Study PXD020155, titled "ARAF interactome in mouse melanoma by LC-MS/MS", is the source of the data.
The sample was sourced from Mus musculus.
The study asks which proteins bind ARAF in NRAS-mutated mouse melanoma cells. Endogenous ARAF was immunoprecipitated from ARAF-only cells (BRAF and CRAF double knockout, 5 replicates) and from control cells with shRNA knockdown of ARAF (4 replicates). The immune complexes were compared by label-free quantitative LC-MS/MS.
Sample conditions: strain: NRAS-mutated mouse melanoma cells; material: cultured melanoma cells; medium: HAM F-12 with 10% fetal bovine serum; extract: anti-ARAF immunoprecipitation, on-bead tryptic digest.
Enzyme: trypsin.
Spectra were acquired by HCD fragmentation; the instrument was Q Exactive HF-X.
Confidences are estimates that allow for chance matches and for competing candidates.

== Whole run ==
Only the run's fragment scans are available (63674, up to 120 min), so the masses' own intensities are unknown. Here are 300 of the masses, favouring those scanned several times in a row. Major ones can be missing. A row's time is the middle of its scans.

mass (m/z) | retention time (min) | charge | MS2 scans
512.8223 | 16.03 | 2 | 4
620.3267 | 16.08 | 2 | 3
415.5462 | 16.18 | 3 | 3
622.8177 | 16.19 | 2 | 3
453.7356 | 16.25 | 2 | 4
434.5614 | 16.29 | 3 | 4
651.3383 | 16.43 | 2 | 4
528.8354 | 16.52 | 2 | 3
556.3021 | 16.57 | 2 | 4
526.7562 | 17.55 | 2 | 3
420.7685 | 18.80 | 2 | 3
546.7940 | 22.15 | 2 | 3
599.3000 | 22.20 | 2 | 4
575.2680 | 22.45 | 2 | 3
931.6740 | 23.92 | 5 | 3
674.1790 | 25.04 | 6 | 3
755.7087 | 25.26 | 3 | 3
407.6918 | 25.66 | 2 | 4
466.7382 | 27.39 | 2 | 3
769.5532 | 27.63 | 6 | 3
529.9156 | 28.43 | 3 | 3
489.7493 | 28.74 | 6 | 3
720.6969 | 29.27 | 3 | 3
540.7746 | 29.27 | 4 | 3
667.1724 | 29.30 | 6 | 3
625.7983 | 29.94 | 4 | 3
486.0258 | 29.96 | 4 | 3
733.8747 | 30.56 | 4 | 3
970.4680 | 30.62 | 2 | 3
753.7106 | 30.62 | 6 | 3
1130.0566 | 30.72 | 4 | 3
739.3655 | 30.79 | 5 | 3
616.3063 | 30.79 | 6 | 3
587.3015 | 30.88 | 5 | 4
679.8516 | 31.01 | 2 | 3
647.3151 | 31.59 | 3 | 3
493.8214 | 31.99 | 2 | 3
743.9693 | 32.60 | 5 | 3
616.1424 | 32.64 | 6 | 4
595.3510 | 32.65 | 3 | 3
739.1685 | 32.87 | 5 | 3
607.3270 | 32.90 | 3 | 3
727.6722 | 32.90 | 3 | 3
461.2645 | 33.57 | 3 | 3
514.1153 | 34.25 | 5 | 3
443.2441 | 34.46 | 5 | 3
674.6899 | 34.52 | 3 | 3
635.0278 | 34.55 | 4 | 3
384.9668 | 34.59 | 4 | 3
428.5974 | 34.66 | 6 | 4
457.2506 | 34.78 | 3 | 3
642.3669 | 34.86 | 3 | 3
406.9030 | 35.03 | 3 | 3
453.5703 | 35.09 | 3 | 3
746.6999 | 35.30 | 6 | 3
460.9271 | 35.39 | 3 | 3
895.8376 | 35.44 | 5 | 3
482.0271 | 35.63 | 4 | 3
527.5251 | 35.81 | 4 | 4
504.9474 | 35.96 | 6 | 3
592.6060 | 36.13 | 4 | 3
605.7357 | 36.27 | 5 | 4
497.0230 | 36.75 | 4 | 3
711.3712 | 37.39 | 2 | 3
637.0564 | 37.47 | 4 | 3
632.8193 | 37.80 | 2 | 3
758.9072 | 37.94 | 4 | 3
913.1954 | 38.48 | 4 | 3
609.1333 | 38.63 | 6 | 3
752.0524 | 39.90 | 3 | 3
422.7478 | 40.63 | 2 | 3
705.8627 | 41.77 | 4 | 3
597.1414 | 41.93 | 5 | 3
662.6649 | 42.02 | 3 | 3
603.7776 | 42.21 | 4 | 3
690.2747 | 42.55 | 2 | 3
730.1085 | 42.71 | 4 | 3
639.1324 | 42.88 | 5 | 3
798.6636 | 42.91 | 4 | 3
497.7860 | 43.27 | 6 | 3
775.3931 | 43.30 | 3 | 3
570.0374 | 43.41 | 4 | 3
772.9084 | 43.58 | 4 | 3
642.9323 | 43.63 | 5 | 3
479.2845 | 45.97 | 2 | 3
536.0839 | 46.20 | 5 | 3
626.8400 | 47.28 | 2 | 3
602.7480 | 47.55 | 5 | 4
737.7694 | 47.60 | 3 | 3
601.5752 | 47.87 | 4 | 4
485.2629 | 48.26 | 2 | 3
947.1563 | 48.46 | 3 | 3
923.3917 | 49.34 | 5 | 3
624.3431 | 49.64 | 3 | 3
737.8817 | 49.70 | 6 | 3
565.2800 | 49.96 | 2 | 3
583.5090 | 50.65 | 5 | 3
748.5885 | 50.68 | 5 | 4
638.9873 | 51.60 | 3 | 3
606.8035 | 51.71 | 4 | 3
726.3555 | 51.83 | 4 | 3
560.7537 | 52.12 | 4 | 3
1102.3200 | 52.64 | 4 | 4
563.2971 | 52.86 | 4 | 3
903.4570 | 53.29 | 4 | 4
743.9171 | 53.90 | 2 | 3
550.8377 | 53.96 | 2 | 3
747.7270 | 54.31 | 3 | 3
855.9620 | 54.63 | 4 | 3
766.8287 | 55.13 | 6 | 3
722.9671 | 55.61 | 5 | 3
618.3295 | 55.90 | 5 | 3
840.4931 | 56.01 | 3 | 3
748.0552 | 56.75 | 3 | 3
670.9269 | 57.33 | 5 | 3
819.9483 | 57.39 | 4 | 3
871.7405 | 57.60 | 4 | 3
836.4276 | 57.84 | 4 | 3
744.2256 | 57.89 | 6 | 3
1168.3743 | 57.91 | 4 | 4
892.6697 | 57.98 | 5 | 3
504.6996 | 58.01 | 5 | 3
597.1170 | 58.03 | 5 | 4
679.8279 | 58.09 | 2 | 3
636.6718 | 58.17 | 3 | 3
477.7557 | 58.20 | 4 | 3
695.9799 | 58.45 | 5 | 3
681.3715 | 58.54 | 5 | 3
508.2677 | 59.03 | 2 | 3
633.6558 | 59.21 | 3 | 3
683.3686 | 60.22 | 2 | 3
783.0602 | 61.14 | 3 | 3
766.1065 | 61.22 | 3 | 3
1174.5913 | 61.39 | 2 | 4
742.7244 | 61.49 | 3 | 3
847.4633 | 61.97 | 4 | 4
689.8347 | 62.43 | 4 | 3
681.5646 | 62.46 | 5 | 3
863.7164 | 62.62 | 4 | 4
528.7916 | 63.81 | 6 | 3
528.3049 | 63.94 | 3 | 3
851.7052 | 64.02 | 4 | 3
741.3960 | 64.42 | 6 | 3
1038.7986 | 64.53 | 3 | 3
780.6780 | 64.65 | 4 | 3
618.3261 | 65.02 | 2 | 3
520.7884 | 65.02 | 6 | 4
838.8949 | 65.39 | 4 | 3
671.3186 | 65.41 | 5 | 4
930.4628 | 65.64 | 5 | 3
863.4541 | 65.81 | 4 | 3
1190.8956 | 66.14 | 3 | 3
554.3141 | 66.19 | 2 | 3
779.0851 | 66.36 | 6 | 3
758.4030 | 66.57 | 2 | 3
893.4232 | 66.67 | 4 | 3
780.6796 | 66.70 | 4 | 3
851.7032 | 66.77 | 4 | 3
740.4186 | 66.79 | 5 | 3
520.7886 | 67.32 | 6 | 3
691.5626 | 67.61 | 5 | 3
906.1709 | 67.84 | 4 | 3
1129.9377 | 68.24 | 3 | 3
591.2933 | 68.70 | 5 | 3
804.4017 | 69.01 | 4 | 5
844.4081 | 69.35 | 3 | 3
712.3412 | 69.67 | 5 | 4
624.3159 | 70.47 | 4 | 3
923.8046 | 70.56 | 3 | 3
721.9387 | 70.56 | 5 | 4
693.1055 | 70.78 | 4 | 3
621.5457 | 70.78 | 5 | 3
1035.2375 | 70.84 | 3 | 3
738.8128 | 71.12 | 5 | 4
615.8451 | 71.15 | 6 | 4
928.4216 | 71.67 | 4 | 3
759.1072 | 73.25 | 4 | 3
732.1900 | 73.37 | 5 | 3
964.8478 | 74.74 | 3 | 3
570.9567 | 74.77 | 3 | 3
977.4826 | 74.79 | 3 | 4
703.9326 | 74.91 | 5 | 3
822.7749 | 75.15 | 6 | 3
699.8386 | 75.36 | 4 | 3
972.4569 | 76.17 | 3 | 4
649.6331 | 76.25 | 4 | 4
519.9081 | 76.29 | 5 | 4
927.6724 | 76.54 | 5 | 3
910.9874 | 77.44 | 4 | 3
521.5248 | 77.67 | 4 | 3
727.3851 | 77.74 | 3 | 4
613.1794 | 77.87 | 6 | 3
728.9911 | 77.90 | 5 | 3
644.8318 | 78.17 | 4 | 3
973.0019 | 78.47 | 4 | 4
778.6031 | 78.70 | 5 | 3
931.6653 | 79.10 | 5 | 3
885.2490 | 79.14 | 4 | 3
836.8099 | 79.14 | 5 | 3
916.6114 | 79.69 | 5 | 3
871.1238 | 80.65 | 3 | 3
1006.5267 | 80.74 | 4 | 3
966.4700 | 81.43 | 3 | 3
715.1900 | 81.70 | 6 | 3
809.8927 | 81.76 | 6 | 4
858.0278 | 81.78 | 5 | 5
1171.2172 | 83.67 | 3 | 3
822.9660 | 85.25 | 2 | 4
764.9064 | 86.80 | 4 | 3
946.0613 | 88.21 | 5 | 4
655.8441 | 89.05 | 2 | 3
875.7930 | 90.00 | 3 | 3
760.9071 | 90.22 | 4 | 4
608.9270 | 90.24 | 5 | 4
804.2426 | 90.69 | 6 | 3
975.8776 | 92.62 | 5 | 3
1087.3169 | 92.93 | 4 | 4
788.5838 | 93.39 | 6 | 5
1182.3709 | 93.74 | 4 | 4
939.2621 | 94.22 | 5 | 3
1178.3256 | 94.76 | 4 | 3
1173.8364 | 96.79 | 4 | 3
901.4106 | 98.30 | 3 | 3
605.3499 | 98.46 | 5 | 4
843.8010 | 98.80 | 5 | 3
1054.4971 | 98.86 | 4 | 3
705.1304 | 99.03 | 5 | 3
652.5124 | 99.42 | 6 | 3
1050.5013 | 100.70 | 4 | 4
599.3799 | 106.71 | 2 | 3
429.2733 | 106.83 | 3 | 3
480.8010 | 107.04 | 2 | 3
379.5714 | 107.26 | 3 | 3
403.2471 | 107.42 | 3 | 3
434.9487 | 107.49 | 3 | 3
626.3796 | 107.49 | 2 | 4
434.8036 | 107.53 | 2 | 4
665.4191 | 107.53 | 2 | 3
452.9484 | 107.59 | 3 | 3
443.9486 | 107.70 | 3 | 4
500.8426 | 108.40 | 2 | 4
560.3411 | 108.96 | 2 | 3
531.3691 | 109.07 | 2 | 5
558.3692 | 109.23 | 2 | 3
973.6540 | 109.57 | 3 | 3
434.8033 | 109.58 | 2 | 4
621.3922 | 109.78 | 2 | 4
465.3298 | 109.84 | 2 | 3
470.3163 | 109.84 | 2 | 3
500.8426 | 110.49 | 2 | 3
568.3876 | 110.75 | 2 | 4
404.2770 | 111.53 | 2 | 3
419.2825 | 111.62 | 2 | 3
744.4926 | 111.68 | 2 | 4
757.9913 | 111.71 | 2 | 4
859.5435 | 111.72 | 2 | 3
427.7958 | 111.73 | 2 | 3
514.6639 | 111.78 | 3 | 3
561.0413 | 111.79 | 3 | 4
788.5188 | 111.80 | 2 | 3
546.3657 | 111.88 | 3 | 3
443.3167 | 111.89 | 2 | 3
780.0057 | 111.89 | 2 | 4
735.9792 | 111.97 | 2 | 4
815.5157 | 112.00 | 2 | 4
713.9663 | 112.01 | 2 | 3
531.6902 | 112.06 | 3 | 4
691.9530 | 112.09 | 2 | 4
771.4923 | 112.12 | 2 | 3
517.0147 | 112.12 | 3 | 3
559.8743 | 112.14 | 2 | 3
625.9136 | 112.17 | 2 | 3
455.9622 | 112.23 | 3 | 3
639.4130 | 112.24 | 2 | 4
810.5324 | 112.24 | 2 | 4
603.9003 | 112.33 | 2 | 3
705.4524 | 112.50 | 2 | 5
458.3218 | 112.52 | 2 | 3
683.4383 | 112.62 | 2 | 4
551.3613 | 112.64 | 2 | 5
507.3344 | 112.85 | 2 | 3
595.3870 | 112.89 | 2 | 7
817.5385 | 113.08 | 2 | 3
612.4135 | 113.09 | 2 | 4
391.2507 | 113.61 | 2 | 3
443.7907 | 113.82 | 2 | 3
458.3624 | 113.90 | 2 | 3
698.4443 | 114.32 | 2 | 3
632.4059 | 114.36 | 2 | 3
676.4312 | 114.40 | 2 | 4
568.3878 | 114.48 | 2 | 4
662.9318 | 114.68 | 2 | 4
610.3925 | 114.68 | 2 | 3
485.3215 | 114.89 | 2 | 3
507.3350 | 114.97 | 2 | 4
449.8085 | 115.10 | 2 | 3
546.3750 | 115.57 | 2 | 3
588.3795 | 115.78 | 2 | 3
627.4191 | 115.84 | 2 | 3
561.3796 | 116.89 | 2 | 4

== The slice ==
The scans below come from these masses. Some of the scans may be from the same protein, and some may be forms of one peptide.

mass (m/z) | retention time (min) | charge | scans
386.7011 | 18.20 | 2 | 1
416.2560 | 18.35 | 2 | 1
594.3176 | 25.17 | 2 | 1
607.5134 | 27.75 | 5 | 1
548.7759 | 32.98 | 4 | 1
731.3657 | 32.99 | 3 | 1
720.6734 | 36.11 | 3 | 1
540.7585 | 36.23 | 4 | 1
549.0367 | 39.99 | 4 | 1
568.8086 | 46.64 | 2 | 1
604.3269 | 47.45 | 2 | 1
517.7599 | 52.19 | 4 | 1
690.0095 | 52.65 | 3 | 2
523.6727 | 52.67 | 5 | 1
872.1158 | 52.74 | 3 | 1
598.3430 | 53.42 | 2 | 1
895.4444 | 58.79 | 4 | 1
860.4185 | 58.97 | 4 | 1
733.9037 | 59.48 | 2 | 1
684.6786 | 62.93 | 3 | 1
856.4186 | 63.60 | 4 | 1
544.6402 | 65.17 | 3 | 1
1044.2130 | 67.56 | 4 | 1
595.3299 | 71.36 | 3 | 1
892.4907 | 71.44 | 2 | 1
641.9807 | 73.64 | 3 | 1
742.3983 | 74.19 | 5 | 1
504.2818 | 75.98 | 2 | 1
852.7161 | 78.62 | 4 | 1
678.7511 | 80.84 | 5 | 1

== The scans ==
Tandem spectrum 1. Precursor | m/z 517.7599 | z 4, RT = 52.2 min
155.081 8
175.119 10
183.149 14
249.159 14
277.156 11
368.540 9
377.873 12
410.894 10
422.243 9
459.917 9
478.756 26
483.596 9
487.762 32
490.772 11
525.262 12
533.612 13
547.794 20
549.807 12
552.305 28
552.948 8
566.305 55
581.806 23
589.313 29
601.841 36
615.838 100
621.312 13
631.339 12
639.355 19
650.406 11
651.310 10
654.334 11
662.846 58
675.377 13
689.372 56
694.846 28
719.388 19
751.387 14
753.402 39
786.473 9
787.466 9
Candidate sequences:
1) LYASDQEVLDM(+15.99)HSFLRK (fairly high)
Source protein: Protein PML (Pml, Q60953)
Identified fragments:
249.16,a2
277.16,b2
525.26,y8^2
549.81,y9-CH4SO^2
581.81,y9^2
631.34,y10^2
650.41,y5
751.39,y12-NH3^2
787.47,y6

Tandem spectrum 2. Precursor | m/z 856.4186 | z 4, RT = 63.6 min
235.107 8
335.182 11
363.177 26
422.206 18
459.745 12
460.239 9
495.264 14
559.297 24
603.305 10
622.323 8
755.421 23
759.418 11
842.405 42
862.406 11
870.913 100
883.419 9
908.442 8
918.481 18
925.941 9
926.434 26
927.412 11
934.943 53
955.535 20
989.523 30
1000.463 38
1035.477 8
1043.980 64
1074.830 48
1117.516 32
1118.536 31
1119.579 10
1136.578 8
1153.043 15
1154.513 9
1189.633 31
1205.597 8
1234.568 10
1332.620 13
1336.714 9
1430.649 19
Candidate sequences:
1) TVPGAHPVPVYAFSMQGPTYREEASQTVGSMK (fairly high)
Source protein: Protein PML (Pml, Q60953)
Identified fragments:
235.11,int(YA)
363.18,int(PGAH)
422.21,y4
559.30,int(PGAHPV)
622.32,y6
759.42,b8
842.41,y15^2
862.41,y16-NH3^2
870.91,y16^2
908.44,y9
925.94,y17-H2O^2
926.43,y17-NH3^2
934.94,y17^2
955.54,b10
1000.46,y18^2
1035.48,y19-NH3^2
1043.98,y19^2
1117.52,y20^2
1153.04,y21^2
1189.63,b12
1234.57,y22^2
1332.62,y24^2
1336.71,b13

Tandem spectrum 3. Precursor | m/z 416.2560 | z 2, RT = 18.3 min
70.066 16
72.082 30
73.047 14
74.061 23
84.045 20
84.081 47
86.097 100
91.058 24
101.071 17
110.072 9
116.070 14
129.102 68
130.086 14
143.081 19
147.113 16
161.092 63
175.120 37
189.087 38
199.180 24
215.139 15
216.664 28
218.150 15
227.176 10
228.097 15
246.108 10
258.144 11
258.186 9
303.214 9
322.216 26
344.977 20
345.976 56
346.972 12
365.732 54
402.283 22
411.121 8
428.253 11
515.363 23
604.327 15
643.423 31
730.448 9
Candidate sequences:
1) TSGALVKR (high)
Source protein: Protein PML (Pml, Q60953)
Identified fragments:
72.08,V immonium
74.06,a1
84.08,K-NH3 immonium
86.10,L/I immonium
161.09,a2
175.12,y1
189.09,b2
228.10,b3-H2O
246.11,b3
258.19,y4^2
303.21,y2
322.22,y6^2
365.73,y7^2
402.28,y3
515.36,y4
643.42,y6
730.45,y7

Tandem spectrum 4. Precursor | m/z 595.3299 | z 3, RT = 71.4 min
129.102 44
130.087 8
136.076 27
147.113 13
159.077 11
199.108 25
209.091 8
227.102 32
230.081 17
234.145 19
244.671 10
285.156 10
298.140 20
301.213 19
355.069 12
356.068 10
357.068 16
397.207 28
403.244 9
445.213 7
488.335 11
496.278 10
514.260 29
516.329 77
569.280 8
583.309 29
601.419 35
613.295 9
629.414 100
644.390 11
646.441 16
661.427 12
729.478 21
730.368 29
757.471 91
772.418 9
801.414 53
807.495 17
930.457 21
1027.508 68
Candidate sequences:
1) FRVLIQPEAFSVYSK (high)
Source protein: Protein PML (Pml, Q60953)
Identified fragments:
129.10,y1-H2O
130.09,y1-NH3
136.08,Y immonium
147.11,y1
199.11,y3^2
209.09,int(PE-H2O)
227.10,int(PE)
234.15,y2
298.14,int(PEA)
397.21,y3
403.24,b3
488.34,a4
496.28,y4
514.26,y9^2
516.33,b4
569.28,y10-H2O^2
583.31,y5
601.42,a5
629.41,b5
729.48,a6
757.47,b6
801.41,y7
930.46,y8
1027.51,y9

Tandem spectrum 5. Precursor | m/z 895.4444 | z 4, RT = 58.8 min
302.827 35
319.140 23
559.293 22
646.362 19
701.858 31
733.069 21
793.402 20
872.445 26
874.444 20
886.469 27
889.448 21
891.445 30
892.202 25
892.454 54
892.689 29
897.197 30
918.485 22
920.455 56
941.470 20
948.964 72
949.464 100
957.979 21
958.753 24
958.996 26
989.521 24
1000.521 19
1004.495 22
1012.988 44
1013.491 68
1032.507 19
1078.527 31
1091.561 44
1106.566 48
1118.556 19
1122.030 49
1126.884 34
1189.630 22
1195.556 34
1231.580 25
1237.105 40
Compared with scan 2, the neutral mass is about 156.10 Da heavier. Recurring here: scan 2's b12. Moved by the same mass, divided by the ion's charge: scan 2's y15^2 to 920.46 (y16^2 here), y16^2 to 948.96 (y17^2 here), y17^2 to 1012.99 (y18^2 here), y18^2 to 1078.53 (y19^2 here), y19^2 to 1122.03 (y20^2 here).
Candidate sequences:
1) TVPGAHPVPVYAFSMQGPTYREEASQTVGSMKR (fairly high)
Source protein: Protein PML (Pml, Q60953)
Identified fragments:
302.83,y8^3
889.45,y8-NH3
920.46,y16^2
948.96,y17^2
949.46,y17^2 M+1
1004.50,y18-NH3^2
1012.99,y18^2
1013.49,y18^2 M+1
1078.53,y19^2
1122.03,y20^2
1126.88,y31^3
1189.63,b12
1195.56,y21^2

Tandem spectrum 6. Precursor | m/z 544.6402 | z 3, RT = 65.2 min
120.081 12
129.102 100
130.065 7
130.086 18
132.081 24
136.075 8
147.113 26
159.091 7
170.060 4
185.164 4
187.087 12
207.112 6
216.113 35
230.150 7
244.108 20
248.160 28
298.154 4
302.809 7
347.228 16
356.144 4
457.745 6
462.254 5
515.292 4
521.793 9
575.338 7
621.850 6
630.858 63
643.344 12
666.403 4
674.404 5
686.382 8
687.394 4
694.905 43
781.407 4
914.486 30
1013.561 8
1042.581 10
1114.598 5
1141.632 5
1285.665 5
Candidate sequences:
1) GWKPRWFVLDVTK (high)
Source protein: Myotubularin-related protein 13 (Sbf2, E9PXF8)
Identified fragments:
120.08,F immonium
129.10,y1-H2O
130.09,y1-NH3
147.11,y1
159.09,W immonium
216.11,a2
230.15,y2-H2O
244.11,b2
248.16,y2
347.23,y3
462.25,y4
575.34,y5
621.85,y10-H2O^2
630.86,y10^2
643.34,b10^2
674.40,y6
694.91,y11^2

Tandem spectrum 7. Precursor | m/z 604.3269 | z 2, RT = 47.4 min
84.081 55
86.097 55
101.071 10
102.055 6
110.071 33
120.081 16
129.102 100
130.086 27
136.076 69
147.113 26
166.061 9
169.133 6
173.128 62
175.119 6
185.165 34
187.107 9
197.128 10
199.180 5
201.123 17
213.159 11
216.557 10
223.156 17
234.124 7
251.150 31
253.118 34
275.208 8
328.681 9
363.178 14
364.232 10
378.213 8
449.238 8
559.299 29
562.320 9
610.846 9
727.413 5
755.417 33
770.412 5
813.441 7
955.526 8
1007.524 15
Candidate sequences:
1) TVPGAHPVPVYA (very low)
Source protein: Protein PML (Pml, Q60953), if the peptide is right
Identified fragments:
110.07,H immonium
136.08,Y immonium
173.13,a2
201.12,b2
253.12,y2
363.18,int(PGAH)
449.24,y4
559.30,int(PGAHPV)
955.53,b10
1007.52,y10

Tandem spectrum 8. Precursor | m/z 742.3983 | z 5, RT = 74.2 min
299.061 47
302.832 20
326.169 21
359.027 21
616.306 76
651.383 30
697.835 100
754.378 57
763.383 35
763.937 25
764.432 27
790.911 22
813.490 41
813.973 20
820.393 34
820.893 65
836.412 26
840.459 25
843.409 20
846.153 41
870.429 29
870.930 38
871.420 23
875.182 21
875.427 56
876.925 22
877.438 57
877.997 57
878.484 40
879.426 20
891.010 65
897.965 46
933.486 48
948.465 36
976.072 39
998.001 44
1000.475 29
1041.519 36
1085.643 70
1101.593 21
Candidate sequences:
1) MHTRSPIFFNYLYSPVEVEALKPNVNVSSLKK (fairly high)
Source protein: Myotubularin-related protein 13 (Sbf2, E9PXF8)
Identified fragments:
326.17,int(PVE)
616.31,b10^2
697.84,b11^2
754.38,b12^2
763.94,y14^2
764.43,y14^2 M+1
813.49,y15^2
870.43,b14-H2O^2
870.93,b14-NH3^2
878.00,y16^2
879.43,b14^2
976.07,y18^2
1085.64,y10

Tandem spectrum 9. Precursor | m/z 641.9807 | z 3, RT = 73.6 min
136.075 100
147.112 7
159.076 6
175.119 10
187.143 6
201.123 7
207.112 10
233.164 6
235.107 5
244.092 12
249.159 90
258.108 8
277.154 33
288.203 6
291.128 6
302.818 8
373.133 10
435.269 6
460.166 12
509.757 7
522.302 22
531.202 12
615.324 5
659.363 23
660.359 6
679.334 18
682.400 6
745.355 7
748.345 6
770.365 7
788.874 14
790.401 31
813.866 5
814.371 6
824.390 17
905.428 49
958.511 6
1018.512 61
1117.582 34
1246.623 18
Candidate sequences:
1) LYASDQEVLDMHSFLR (high)
Source protein: Protein PML (Pml, Q60953)
Identified fragments:
136.08,Y immonium
159.08,int(AS)
175.12,y1
207.11,int(YA-CO)
235.11,int(YA)
244.09,int(DQ)
249.16,a2
258.11,int(QE)
277.15,b2
288.20,y2
373.13,int(DQE)
435.27,y3
460.17,int(SDQE)
509.76,y8^2
522.30,y4
659.36,y5
679.33,y11-NH3^2
745.36,y12^2
788.87,y13^2
790.40,y6
824.39,y14^2
905.43,y7
1018.51,y8
1117.58,y9
1246.62,y10

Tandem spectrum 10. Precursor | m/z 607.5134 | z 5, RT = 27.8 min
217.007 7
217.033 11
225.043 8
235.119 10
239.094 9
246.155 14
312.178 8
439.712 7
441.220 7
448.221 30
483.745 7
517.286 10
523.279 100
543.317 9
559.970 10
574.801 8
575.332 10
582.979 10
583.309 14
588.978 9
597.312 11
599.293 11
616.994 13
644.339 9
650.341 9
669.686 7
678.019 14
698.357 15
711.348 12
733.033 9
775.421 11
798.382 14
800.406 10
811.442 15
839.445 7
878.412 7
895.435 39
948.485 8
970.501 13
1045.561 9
Candidate sequences:
1) RPALHPLHRGLGEDQSTTTAPSNGVEHR (fairly high)
Source protein: Myotubularin-related protein 13 (Sbf2, E9PXF8)
Identified fragments:
312.18,y2
439.71,y8-NH3^2
441.22,y3
448.22,y8^2
483.75,y9^2
517.29,b14^3
559.97,b15^3
575.33,b5
588.98,b16^3
597.31,y5
711.35,y6
775.42,b14^2
798.38,y7
839.45,b15^2
878.41,y8-NH3
895.44,y8

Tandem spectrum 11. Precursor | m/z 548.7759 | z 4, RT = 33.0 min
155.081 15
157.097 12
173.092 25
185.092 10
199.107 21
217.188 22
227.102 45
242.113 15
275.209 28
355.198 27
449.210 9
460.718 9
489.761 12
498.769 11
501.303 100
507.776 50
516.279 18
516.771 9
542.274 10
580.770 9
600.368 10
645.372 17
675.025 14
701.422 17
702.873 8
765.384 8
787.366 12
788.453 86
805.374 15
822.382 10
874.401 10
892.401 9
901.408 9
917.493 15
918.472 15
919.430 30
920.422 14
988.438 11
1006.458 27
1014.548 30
Candidate sequences:
1) ATSPPHLDGTSNPESTVPEKK (fairly high)
Source protein: Protein PML (Pml, Q60953)
Identified fragments:
155.08,b2-H2O
157.10,int(SP-CO)
173.09,b2
185.09,int(SP)
199.11,int(PE-CO)
227.10,int(PE)
242.11,b3-H2O
275.21,y2
355.20,int(PEK)
498.77,y9-H2O^2
501.30,y4
507.78,y9^2
580.77,b12-H2O^2
600.37,y5
701.42,y6
788.45,y7
917.49,y8
918.47,y17^2
1014.55,y9

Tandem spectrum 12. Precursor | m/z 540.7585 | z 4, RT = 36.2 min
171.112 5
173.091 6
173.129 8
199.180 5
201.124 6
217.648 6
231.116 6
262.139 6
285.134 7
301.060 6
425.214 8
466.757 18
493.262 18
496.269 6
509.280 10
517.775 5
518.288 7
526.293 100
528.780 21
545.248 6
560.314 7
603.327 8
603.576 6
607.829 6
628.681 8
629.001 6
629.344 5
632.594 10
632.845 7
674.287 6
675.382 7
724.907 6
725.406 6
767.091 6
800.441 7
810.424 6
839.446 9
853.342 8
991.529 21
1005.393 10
Candidate sequences:
1) HFPYEESDVAGGAGPQSQRK (fairly high)
Source protein: Myotubularin-related protein 13 (Sbf2, E9PXF8)
Identified fragments:
285.13,b2
493.26,y10^2
528.78,y11^2
545.25,b4
674.29,b5
725.41,y6-H2O
800.44,y7
1005.39,b8

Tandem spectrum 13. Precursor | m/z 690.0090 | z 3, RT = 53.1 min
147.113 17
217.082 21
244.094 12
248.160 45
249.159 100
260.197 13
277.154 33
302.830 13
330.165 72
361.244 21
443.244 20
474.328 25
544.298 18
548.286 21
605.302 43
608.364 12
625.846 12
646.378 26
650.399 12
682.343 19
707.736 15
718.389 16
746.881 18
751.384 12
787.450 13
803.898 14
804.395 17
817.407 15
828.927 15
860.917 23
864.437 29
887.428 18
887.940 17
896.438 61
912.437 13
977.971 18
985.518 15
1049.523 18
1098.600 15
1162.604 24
Same neutral mass as scan 1, at another charge. Shared peaks include scan 1's b2, y5 and y6.
Candidate sequences:
1) LYASDQEVLDM(+15.99)HSFLRK (high)
Source protein: Protein PML (Pml, Q60953)
Identified fragments:
147.11,y1
244.09,int(DQ)
249.16,a2
277.15,b2
650.40,y5
751.38,y12-NH3^2
787.45,y6
817.41,y13^2
860.92,y14^2
864.44,y15-CH4SO^2
887.43,y15-H2O^2
896.44,y15^2
977.97,y16^2
985.52,y8-CH4SO
1049.52,y8
1098.60,y9-CH4SO
1162.60,y9

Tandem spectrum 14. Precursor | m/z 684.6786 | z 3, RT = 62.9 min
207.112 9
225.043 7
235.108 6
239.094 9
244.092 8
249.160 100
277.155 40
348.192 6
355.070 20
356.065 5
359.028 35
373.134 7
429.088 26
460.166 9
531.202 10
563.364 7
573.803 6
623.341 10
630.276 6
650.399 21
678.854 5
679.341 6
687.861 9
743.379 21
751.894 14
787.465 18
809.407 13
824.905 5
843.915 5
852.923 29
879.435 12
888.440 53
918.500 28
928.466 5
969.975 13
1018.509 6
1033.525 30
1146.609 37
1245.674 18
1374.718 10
Compared with scan 13, the neutral mass is about 15.99 Da lighter. The peaks in common include that scan's b2, y5 and y6. Moved by the same mass, divided by the ion's charge: that scan's y8 to 1033.53, y9 to 1146.61, y13^2 to 809.41, y14^2 to 852.92, y15^2 to 888.44.
Candidate sequences:
1) LYASDQEVLDMHSFLRK (high)
Source protein: Protein PML (Pml, Q60953)
Identified fragments:
207.11,int(YA-CO)
235.11,int(YA)
244.09,int(DQ)
249.16,a2
277.16,b2
348.19,b3
373.13,int(DQE)
460.17,int(SDQE)
563.36,y4
573.80,y9^2
623.34,y10^2
650.40,y5
678.85,y11-H2O^2
687.86,y11^2
743.38,y12-NH3^2
751.89,y12^2
787.47,y6
809.41,y13^2
843.92,y14-H2O^2
852.92,y14^2
879.44,y15-H2O^2
888.44,y15^2
918.50,y7
969.98,y16^2
1033.53,y8
1146.61,y9
1245.67,y10
1374.72,y11

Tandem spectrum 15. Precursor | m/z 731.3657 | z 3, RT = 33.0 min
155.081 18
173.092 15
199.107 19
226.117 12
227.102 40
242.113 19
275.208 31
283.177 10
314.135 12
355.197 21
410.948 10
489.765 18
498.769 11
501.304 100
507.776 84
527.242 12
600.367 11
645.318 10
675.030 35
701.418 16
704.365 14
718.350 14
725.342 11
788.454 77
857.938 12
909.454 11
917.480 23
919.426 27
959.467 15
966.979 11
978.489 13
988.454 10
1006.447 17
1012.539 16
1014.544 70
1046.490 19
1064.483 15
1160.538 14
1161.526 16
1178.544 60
The same neutral mass as scan 11, in a different charge state and at about the same time. Recurring here: scan 11's y2, y4, y5, y6, y7, y8, y9 and y9^2.
Candidate sequences:
1) ATSPPHLDGTSNPESTVPEKK (high)
Source protein: Protein PML (Pml, Q60953)
Identified fragments:
155.08,b2-H2O
173.09,b2
199.11,int(PE-CO)
227.10,int(PE)
242.11,b3-H2O
275.21,y2
314.14,int(PES)
355.20,int(PEK)
498.77,y9-H2O^2
501.30,y4
507.78,y9^2
600.37,y5
701.42,y6
704.37,b7
788.45,y7
909.45,y17-H2O^2
917.48,y8
959.47,b10-H2O
966.98,y18^2
1014.54,y9
1046.49,b11-H2O
1064.48,b11
1160.54,b12-H2O
1161.53,b12-NH3
1178.54,b12

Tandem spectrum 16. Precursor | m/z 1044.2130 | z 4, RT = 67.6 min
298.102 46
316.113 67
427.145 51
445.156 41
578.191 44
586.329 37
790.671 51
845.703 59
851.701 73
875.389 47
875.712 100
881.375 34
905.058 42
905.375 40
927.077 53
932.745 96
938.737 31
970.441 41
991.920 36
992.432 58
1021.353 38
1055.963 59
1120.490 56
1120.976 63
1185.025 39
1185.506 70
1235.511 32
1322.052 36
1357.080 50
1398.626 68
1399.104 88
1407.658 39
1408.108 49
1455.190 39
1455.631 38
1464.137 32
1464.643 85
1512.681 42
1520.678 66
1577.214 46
Candidate sequences:
1) RAAC(+305.07)EQLHQQQQQQQEETTAATLLLQGEEEGEED (very low)
Source protein: Transcriptional activator protein Pur-alpha (Pura, P42669), if the peptide is right
Identified fragments:
298.10,int(GEE-H2O)
316.11,int(GEE)
445.16,int(GEEE)
578.19,y5
881.38,b20^3
905.06,b21^3
938.74,b22^3
991.92,b14^2
1021.35,y9
1055.96,b15^2
1120.49,b16^2
1185.03,b17^2
1235.51,b18^2
1357.08,b21^2
1398.63,b22-H2O^2
1399.10,b22-NH3^2
1455.63,b23-NH3^2
1464.14,b23^2
1464.64,b23^2 M+1
1520.68,b24^2
1577.21,b25^2

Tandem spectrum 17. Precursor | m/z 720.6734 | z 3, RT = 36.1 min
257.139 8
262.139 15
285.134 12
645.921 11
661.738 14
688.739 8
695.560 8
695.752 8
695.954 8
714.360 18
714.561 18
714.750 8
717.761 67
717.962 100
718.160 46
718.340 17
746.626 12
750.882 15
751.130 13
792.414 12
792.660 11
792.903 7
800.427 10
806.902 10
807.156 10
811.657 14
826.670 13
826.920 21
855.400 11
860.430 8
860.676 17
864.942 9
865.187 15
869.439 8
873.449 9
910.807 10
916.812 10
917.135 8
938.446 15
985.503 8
Candidate sequences:
1) HFPYEESDVAGGAGPQSQRK (low)
Source protein: Myotubularin-related protein 13 (Sbf2, E9PXF8), if the peptide is right
Identified fragments:
257.14,a2
285.13,b2
800.43,y7
938.45,y18^2
985.50,y10

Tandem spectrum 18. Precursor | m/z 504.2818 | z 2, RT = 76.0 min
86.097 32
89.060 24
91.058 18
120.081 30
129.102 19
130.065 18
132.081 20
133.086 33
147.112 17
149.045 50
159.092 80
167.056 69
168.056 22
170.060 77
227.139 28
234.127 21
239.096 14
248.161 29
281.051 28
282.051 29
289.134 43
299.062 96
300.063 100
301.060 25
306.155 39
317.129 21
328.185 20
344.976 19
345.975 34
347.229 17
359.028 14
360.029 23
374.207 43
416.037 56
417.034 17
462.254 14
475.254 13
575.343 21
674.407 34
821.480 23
Compared with scan 6, the neutral mass is about 624.35 Da lighter. The peaks in common include that scan's y1, y2, y3, y4, y5 and y6.
Candidate sequences:
1) WFVLDVTK (high)
Source protein: Myotubularin-related protein 13 (Sbf2, E9PXF8)
Identified fragments:
86.10,L/I immonium
120.08,F immonium
129.10,y1-H2O
147.11,y1
159.09,W immonium
248.16,y2
306.16,a2
328.19,int(VLD)
347.23,y3
462.25,y4
475.25,int(FVLD)
575.34,y5
674.41,y6
821.48,y7

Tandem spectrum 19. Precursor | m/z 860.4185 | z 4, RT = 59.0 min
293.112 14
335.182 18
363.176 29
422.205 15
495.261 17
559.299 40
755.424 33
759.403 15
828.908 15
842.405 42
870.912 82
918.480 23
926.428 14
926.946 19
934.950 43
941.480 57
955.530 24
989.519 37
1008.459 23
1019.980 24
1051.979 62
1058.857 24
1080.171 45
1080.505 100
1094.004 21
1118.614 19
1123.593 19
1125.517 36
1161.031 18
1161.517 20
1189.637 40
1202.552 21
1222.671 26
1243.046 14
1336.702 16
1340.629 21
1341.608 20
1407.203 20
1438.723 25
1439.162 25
Relative to scan 2, this peptide measures about 16.00 Da heavier. The peaks in common include scan 2's b8, b10, b12, b13, y4, y15^2, y16^2 and y17^2. Moved by the same mass, divided by the ion's charge: scan 2's y18^2 to 1008.46, y19^2 to 1051.98, y20^2 to 1125.52, y21^2 to 1161.03, y24^2 to 1340.63.
Candidate sequences:
1) TVPGAHPVPVYAFSM(+15.99)QGPTYREEASQTVGSMK (fairly high)
Source protein: Protein PML (Pml, Q60953)
Identified fragments:
363.18,int(PGAH)
422.21,y4
559.30,int(PGAHPV)
759.40,b8
842.41,y15^2
870.91,y16^2
926.43,y17-NH3^2
926.95,b18^2
934.95,y17^2
955.53,b10
1008.46,y18^2
1019.98,y19-CH4SO^2
1051.98,y19^2
1080.17,y30^3
1080.51,y30^3 M+1
1118.61,b11
1125.52,y20^2
1161.03,y21^2
1189.64,b12
1336.70,b13
1340.63,y24^2

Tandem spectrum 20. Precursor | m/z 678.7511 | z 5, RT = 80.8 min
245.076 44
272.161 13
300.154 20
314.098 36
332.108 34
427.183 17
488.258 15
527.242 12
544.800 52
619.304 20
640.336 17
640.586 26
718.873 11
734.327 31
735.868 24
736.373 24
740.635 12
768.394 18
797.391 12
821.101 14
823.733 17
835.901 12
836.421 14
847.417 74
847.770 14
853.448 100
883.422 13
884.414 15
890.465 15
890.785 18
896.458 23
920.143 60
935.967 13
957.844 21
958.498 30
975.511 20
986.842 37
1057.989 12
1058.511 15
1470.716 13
Candidate sequences:
1) ALDESLAEPHLEDRTLVFFDLKIDNETQK with an M+3 precursor (fairly high)
Source protein: Protein PML (Pml, Q60953)
Identified fragments:
245.08,int(DE)
272.16,a3
300.15,b3
314.10,int(DES-H2O)
332.11,int(DES)
488.26,y8^2
544.80,y9^2
619.30,y5
734.33,y6
821.10,y20^3
847.42,y7
853.45,y21^3
896.46,y22^3
920.14,y23^3
957.84,y24^3
958.50,y8-NH3
975.51,y8
986.84,y25^3

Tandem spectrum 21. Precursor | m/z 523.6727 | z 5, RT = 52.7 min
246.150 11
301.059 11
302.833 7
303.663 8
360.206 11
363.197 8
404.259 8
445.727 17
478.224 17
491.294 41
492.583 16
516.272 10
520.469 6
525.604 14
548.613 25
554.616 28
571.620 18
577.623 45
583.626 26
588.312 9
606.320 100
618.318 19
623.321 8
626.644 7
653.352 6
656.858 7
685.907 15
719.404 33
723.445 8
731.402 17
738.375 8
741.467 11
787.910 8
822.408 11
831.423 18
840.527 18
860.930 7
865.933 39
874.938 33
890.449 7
Candidate sequences:
1) HEARPLADLRDNSVSSFLDSTRK (fairly high)
Source protein: Protein PML (Pml, Q60953)
Identified fragments:
246.15,y4^2
303.66,y5^2
360.21,y6^2
404.26,y3
445.73,b8^2
491.29,y4
492.58,b13^3
525.60,b14^3
554.62,b15^3
583.63,b16^3
588.31,y5-H2O
606.32,y5
719.40,y6
738.38,b13^2
787.91,b14^2
822.41,b15-H2O^2
831.42,b15^2
865.93,b16-H2O^2
874.94,b16^2
890.45,b8
Another precursor seems to contribute: SIARVLTVINQTQK/3 at m/z 524.31, with y5 618.32, y6 731.40, b7 741.47, b8 840.53

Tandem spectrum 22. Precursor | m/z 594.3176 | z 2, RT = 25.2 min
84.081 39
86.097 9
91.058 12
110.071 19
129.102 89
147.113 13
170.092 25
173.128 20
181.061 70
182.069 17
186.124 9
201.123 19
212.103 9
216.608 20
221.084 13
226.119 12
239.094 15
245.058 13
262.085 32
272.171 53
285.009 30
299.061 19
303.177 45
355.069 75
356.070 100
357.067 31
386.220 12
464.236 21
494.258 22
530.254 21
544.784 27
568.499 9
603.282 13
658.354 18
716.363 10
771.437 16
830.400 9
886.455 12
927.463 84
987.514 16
Candidate sequences:
1) VTTDLKEEPR (high)
Source protein: Myotubularin-related protein 13 (Sbf2, E9PXF8)
Identified fragments:
84.08,K-NH3 immonium
86.10,L/I immonium
173.13,a2
201.12,b2
272.17,y2
386.22,y6^2
494.26,y8^2
530.25,y4
544.78,y9^2
658.35,y5
771.44,y6
886.46,y7
987.51,y8

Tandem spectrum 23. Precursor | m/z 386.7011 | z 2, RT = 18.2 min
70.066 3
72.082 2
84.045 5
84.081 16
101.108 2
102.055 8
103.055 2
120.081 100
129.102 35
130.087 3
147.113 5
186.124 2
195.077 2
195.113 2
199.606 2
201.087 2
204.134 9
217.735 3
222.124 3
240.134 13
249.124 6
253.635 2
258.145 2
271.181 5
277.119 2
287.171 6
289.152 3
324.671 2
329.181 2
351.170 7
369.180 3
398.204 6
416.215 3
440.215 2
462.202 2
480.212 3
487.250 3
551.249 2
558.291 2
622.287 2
Candidate sequences:
1) (+42.01)-SRADPGK (medium)
Source protein: Solute carrier family 28 member 3 (Slc28a3, Q9ERH8), if the peptide is right
Identified fragments:
70.07,P immonium
84.08,K-NH3 immonium
101.11,K immonium
102.06,a1
129.10,y1-H2O
130.09,y1-NH3
147.11,y1
186.12,y2-H2O
199.61,y4-H2O^2
204.13,y2
398.20,y4-H2O
416.22,y4
487.25,y5
551.25,b5-H2O

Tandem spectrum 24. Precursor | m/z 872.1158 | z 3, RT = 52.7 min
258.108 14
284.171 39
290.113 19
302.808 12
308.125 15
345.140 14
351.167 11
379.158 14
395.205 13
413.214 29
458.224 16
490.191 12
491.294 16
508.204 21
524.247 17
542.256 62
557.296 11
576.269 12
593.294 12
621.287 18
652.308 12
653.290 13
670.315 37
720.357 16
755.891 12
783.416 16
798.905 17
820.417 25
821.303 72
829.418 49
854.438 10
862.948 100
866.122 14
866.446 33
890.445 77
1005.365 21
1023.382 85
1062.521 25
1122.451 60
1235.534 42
Candidate sequences:
1) HEARPLADLRDNSVSSFLDSTRK (low)
Source protein: Protein PML (Pml, Q60953), if the peptide is right
Identified fragments:
491.29,y4
783.42,y21^3
854.44,y15-NH3^2
862.95,y15^2
866.12,precursor-H2O^3
866.45,precursor-NH3^3
890.45,b8
1062.52,b19^2

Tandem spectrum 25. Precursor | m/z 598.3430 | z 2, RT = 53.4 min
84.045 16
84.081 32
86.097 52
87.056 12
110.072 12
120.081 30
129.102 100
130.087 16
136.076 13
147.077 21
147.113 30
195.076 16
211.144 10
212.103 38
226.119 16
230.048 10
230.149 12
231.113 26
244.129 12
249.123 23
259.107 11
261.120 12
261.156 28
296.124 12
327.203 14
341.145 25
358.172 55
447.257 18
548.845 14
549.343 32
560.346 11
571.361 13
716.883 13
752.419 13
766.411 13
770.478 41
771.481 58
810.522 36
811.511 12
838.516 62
Candidate sequences:
1) GTLLRSPLPNQ (fairly high)
Source protein: Large ribosomal subunit protein mL52 (Mrpl52, Q9D0Y8)
Identified fragments:
84.05,Q-NH3 immonium
86.10,L/I immonium
87.06,N immonium
147.08,y1
261.12,y2
341.15,y3-NH3
358.17,y3
810.52,a8
838.52,b8

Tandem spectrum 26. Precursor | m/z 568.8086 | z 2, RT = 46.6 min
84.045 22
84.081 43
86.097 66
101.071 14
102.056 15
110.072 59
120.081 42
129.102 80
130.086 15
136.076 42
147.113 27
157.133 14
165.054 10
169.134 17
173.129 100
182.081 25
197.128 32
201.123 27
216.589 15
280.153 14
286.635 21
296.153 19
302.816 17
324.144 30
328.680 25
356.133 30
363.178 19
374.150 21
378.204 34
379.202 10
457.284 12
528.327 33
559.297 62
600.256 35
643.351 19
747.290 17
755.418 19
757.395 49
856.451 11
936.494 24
Candidate sequences:
1) TVPGAHPVPVY (low)
Source protein: Protein PML (Pml, Q60953), if the peptide is right
Identified fragments:
110.07,H immonium
136.08,Y immonium
173.13,a2
182.08,y1
201.12,b2
363.18,int(PGAH)
378.20,y3
559.30,int(PGAHPV)
936.49,y9

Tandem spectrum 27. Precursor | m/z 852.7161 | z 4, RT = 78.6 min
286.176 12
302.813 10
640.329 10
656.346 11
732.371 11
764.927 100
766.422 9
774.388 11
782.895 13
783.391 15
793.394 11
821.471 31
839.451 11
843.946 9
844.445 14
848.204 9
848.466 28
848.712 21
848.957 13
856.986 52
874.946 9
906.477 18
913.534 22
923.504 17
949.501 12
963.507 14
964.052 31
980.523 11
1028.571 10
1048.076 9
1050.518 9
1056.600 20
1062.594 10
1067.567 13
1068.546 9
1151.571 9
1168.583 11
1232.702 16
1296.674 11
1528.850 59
Candidate sequences:
1) QTVNRGPGLGSTQGQTIALPAQGLIEFRDALAK (fairly high)
Source protein: Transcriptional activator protein Pur-alpha (Pura, P42669)
Identified fragments:
286.18,int(TIA)
640.33,b13-NH3^2
656.35,b6
732.37,b15-H2O^2
764.93,y14^2
782.90,b16-H2O^2
783.39,b16-NH3^2
793.39,b8-NH3
821.47,y15^2
848.20,precursor-H2O^4
848.47,precursor-NH3^4
848.71,precursor-NH3^4 M+1
848.96,precursor-NH3^4 M+2
856.99,y16^2
874.95,b18-H2O^2
906.48,b9-NH3
913.53,y17^2
923.50,b9
949.50,y8
963.51,b10-NH3
964.05,y18^2
980.52,b10
1048.08,y20-NH3^2
1056.60,y20^2
1062.59,y9
1067.57,b11
1151.57,b12-NH3
1232.70,y11
1296.67,b13
1528.85,y14

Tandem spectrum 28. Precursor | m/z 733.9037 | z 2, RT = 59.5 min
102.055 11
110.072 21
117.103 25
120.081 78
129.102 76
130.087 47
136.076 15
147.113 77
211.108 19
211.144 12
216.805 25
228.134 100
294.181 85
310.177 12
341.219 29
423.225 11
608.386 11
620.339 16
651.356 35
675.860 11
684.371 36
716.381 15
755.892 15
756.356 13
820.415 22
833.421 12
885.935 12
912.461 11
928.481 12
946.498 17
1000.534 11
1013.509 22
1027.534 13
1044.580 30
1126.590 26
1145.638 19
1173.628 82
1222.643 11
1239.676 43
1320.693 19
Candidate sequences:
1) VQLLTRGFEEFK (high)
Source protein: Protein PML (Pml, Q60953)
Identified fragments:
102.06,E immonium
120.08,F immonium
129.10,y1-H2O
130.09,y1-NH3
147.11,y1
211.11,b2-NH3
228.13,b2
294.18,y2
341.22,b3
423.23,y3
620.34,y10^2
675.86,y11-NH3^2
684.37,y11^2
756.36,y6
912.46,y7
1013.51,y8
1044.58,b9
1126.59,y9
1145.64,a10
1173.63,b10
1222.64,y10-NH3
1239.68,y10
1320.69,b11

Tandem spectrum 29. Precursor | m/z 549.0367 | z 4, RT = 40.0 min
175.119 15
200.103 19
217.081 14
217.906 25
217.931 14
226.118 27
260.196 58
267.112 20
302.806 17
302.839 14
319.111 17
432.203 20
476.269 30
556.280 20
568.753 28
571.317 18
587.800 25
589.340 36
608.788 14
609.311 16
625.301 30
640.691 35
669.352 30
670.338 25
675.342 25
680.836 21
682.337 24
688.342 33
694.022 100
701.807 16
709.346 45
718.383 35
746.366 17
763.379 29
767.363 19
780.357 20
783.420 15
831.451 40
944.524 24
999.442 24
Candidate sequences:
1) LGLRNDNAEEHLLEAENKK (fairly high)
Source protein: B-cell receptor-associated protein 29 (Bcap29, Q61334)
Identified fragments:
571.32,y5-H2O
589.34,y5
625.30,b11^2
670.34,y11^2
694.02,y18^3
718.38,y6
783.42,b7
831.45,y7
944.52,y8

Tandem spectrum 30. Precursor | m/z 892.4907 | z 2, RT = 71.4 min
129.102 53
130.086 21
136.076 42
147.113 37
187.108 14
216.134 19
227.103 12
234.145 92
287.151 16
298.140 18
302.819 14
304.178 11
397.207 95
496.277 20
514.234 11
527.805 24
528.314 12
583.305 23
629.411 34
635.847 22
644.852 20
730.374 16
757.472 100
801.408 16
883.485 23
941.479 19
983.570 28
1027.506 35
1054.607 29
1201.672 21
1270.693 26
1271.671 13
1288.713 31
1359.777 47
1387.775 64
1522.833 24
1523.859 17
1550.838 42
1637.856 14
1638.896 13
Same neutral mass as scan 4, at another charge and at about the same time. Shared peaks include scan 4's b6, y1, y2, y3, y4, y5, y7 and y9.
Candidate sequences:
1) FRVLIQPEAFSVYSK (high)
Source protein: Protein PML (Pml, Q60953)
Identified fragments:
129.10,y1-H2O
130.09,y1-NH3
136.08,Y immonium
147.11,y1
187.11,int(SV)
216.13,y2-H2O
227.10,int(PE)
234.15,y2
287.15,b2-NH3
298.14,int(PEA)
304.18,b2
397.21,y3
496.28,y4
527.81,b9^2
583.31,y5
629.41,b5
635.85,b11-H2O^2
644.85,b11^2
730.37,y6
757.47,b6
801.41,y7
883.49,precursor-H2O^2
983.57,b8
1027.51,y9
1054.61,b9
1201.67,b10
1270.69,b11-H2O
1271.67,b11-NH3
1288.71,b11
1359.78,a12
1387.78,b12
1522.83,a13
1550.84,b13
1637.86,b14

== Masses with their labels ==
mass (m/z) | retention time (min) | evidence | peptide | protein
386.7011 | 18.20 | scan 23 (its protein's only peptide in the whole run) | (+42.01)-SRADPGK (uncertain) | Slc28a3, if the peptide is right (rests on one peptide)
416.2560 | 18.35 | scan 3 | TSGALVKR | Pml
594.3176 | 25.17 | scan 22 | VTTDLKEEPR | Sbf2
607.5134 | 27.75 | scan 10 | RPALHPLHRGLGEDQSTTTAPSNGVEHR | Sbf2
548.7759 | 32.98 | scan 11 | ATSPPHLDGTSNPESTVPEKK | Pml
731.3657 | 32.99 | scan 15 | ATSPPHLDGTSNPESTVPEKK | Pml
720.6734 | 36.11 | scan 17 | HFPYEESDVAGGAGPQSQRK (uncertain) | Sbf2, if the peptide is right
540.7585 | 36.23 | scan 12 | HFPYEESDVAGGAGPQSQRK | Sbf2
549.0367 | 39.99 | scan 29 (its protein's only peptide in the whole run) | LGLRNDNAEEHLLEAENKK | Bcap29 (rests on one peptide)
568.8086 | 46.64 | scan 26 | TVPGAHPVPVY (uncertain) | Pml, if the peptide is right
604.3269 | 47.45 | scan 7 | TVPGAHPVPVYA (only a guess) | Pml, if the peptide is right
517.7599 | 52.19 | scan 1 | LYASDQEVLDM(+15.99)HSFLRK | Pml
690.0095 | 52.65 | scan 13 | LYASDQEVLDM(+15.99)HSFLRK | Pml
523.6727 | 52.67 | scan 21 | HEARPLADLRDNSVSSFLDSTRK | Pml
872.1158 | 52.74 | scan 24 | HEARPLADLRDNSVSSFLDSTRK (uncertain) | Pml, if the peptide is right
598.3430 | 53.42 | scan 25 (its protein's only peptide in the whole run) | GTLLRSPLPNQ | Mrpl52 (rests on one peptide)
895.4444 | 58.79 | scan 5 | TVPGAHPVPVYAFSMQGPTYREEASQTVGSMKR | Pml
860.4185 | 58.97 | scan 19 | TVPGAHPVPVYAFSM(+15.99)QGPTYREEASQTVGSMK | Pml
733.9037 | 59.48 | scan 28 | VQLLTRGFEEFK | Pml
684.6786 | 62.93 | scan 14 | LYASDQEVLDMHSFLRK | Pml
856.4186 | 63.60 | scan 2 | TVPGAHPVPVYAFSMQGPTYREEASQTVGSMK | Pml
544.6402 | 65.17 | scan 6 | GWKPRWFVLDVTK | Sbf2
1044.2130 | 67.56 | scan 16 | RAAC(+305.07)EQLHQQQQQQQEETTAATLLLQGEEEGEED (only a guess) | Pura, if the peptide is right
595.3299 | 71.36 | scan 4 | FRVLIQPEAFSVYSK | Pml
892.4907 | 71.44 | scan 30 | FRVLIQPEAFSVYSK | Pml
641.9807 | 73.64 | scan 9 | LYASDQEVLDMHSFLR | Pml
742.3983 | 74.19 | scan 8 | MHTRSPIFFNYLYSPVEVEALKPNVNVSSLKK | Sbf2
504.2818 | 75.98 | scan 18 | WFVLDVTK | Sbf2
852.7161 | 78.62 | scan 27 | QTVNRGPGLGSTQGQTIALPAQGLIEFRDALAK | Pura
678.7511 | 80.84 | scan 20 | ALDESLAEPHLEDRTLVFFDLKIDNETQK with an M+3 precursor | Pml

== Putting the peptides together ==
- Scans 1, 2, 3, 4, 5, 9, 11, 13, 14, 15, 19, 20, 21, 28 and 30: 10 peptides of Protein PML (Pml, Q60953). These scans cover residues 166-188, 332-339, 342-358, 373-384, 455-487, 526-546, 605-633 and 646-660 of its 885 residues. Scans 7, 24 and 26 may belong here too.
- Scans 6, 8, 10, 12, 18 and 22: 6 peptides of Myotubularin-related protein 13 (Sbf2, E9PXF8). These scans cover residues 1571-1602, 1626-1645, 1690-1699, 1724-1751 and 1782-1794 of its 1872 residues. Scan 17 may belong here too.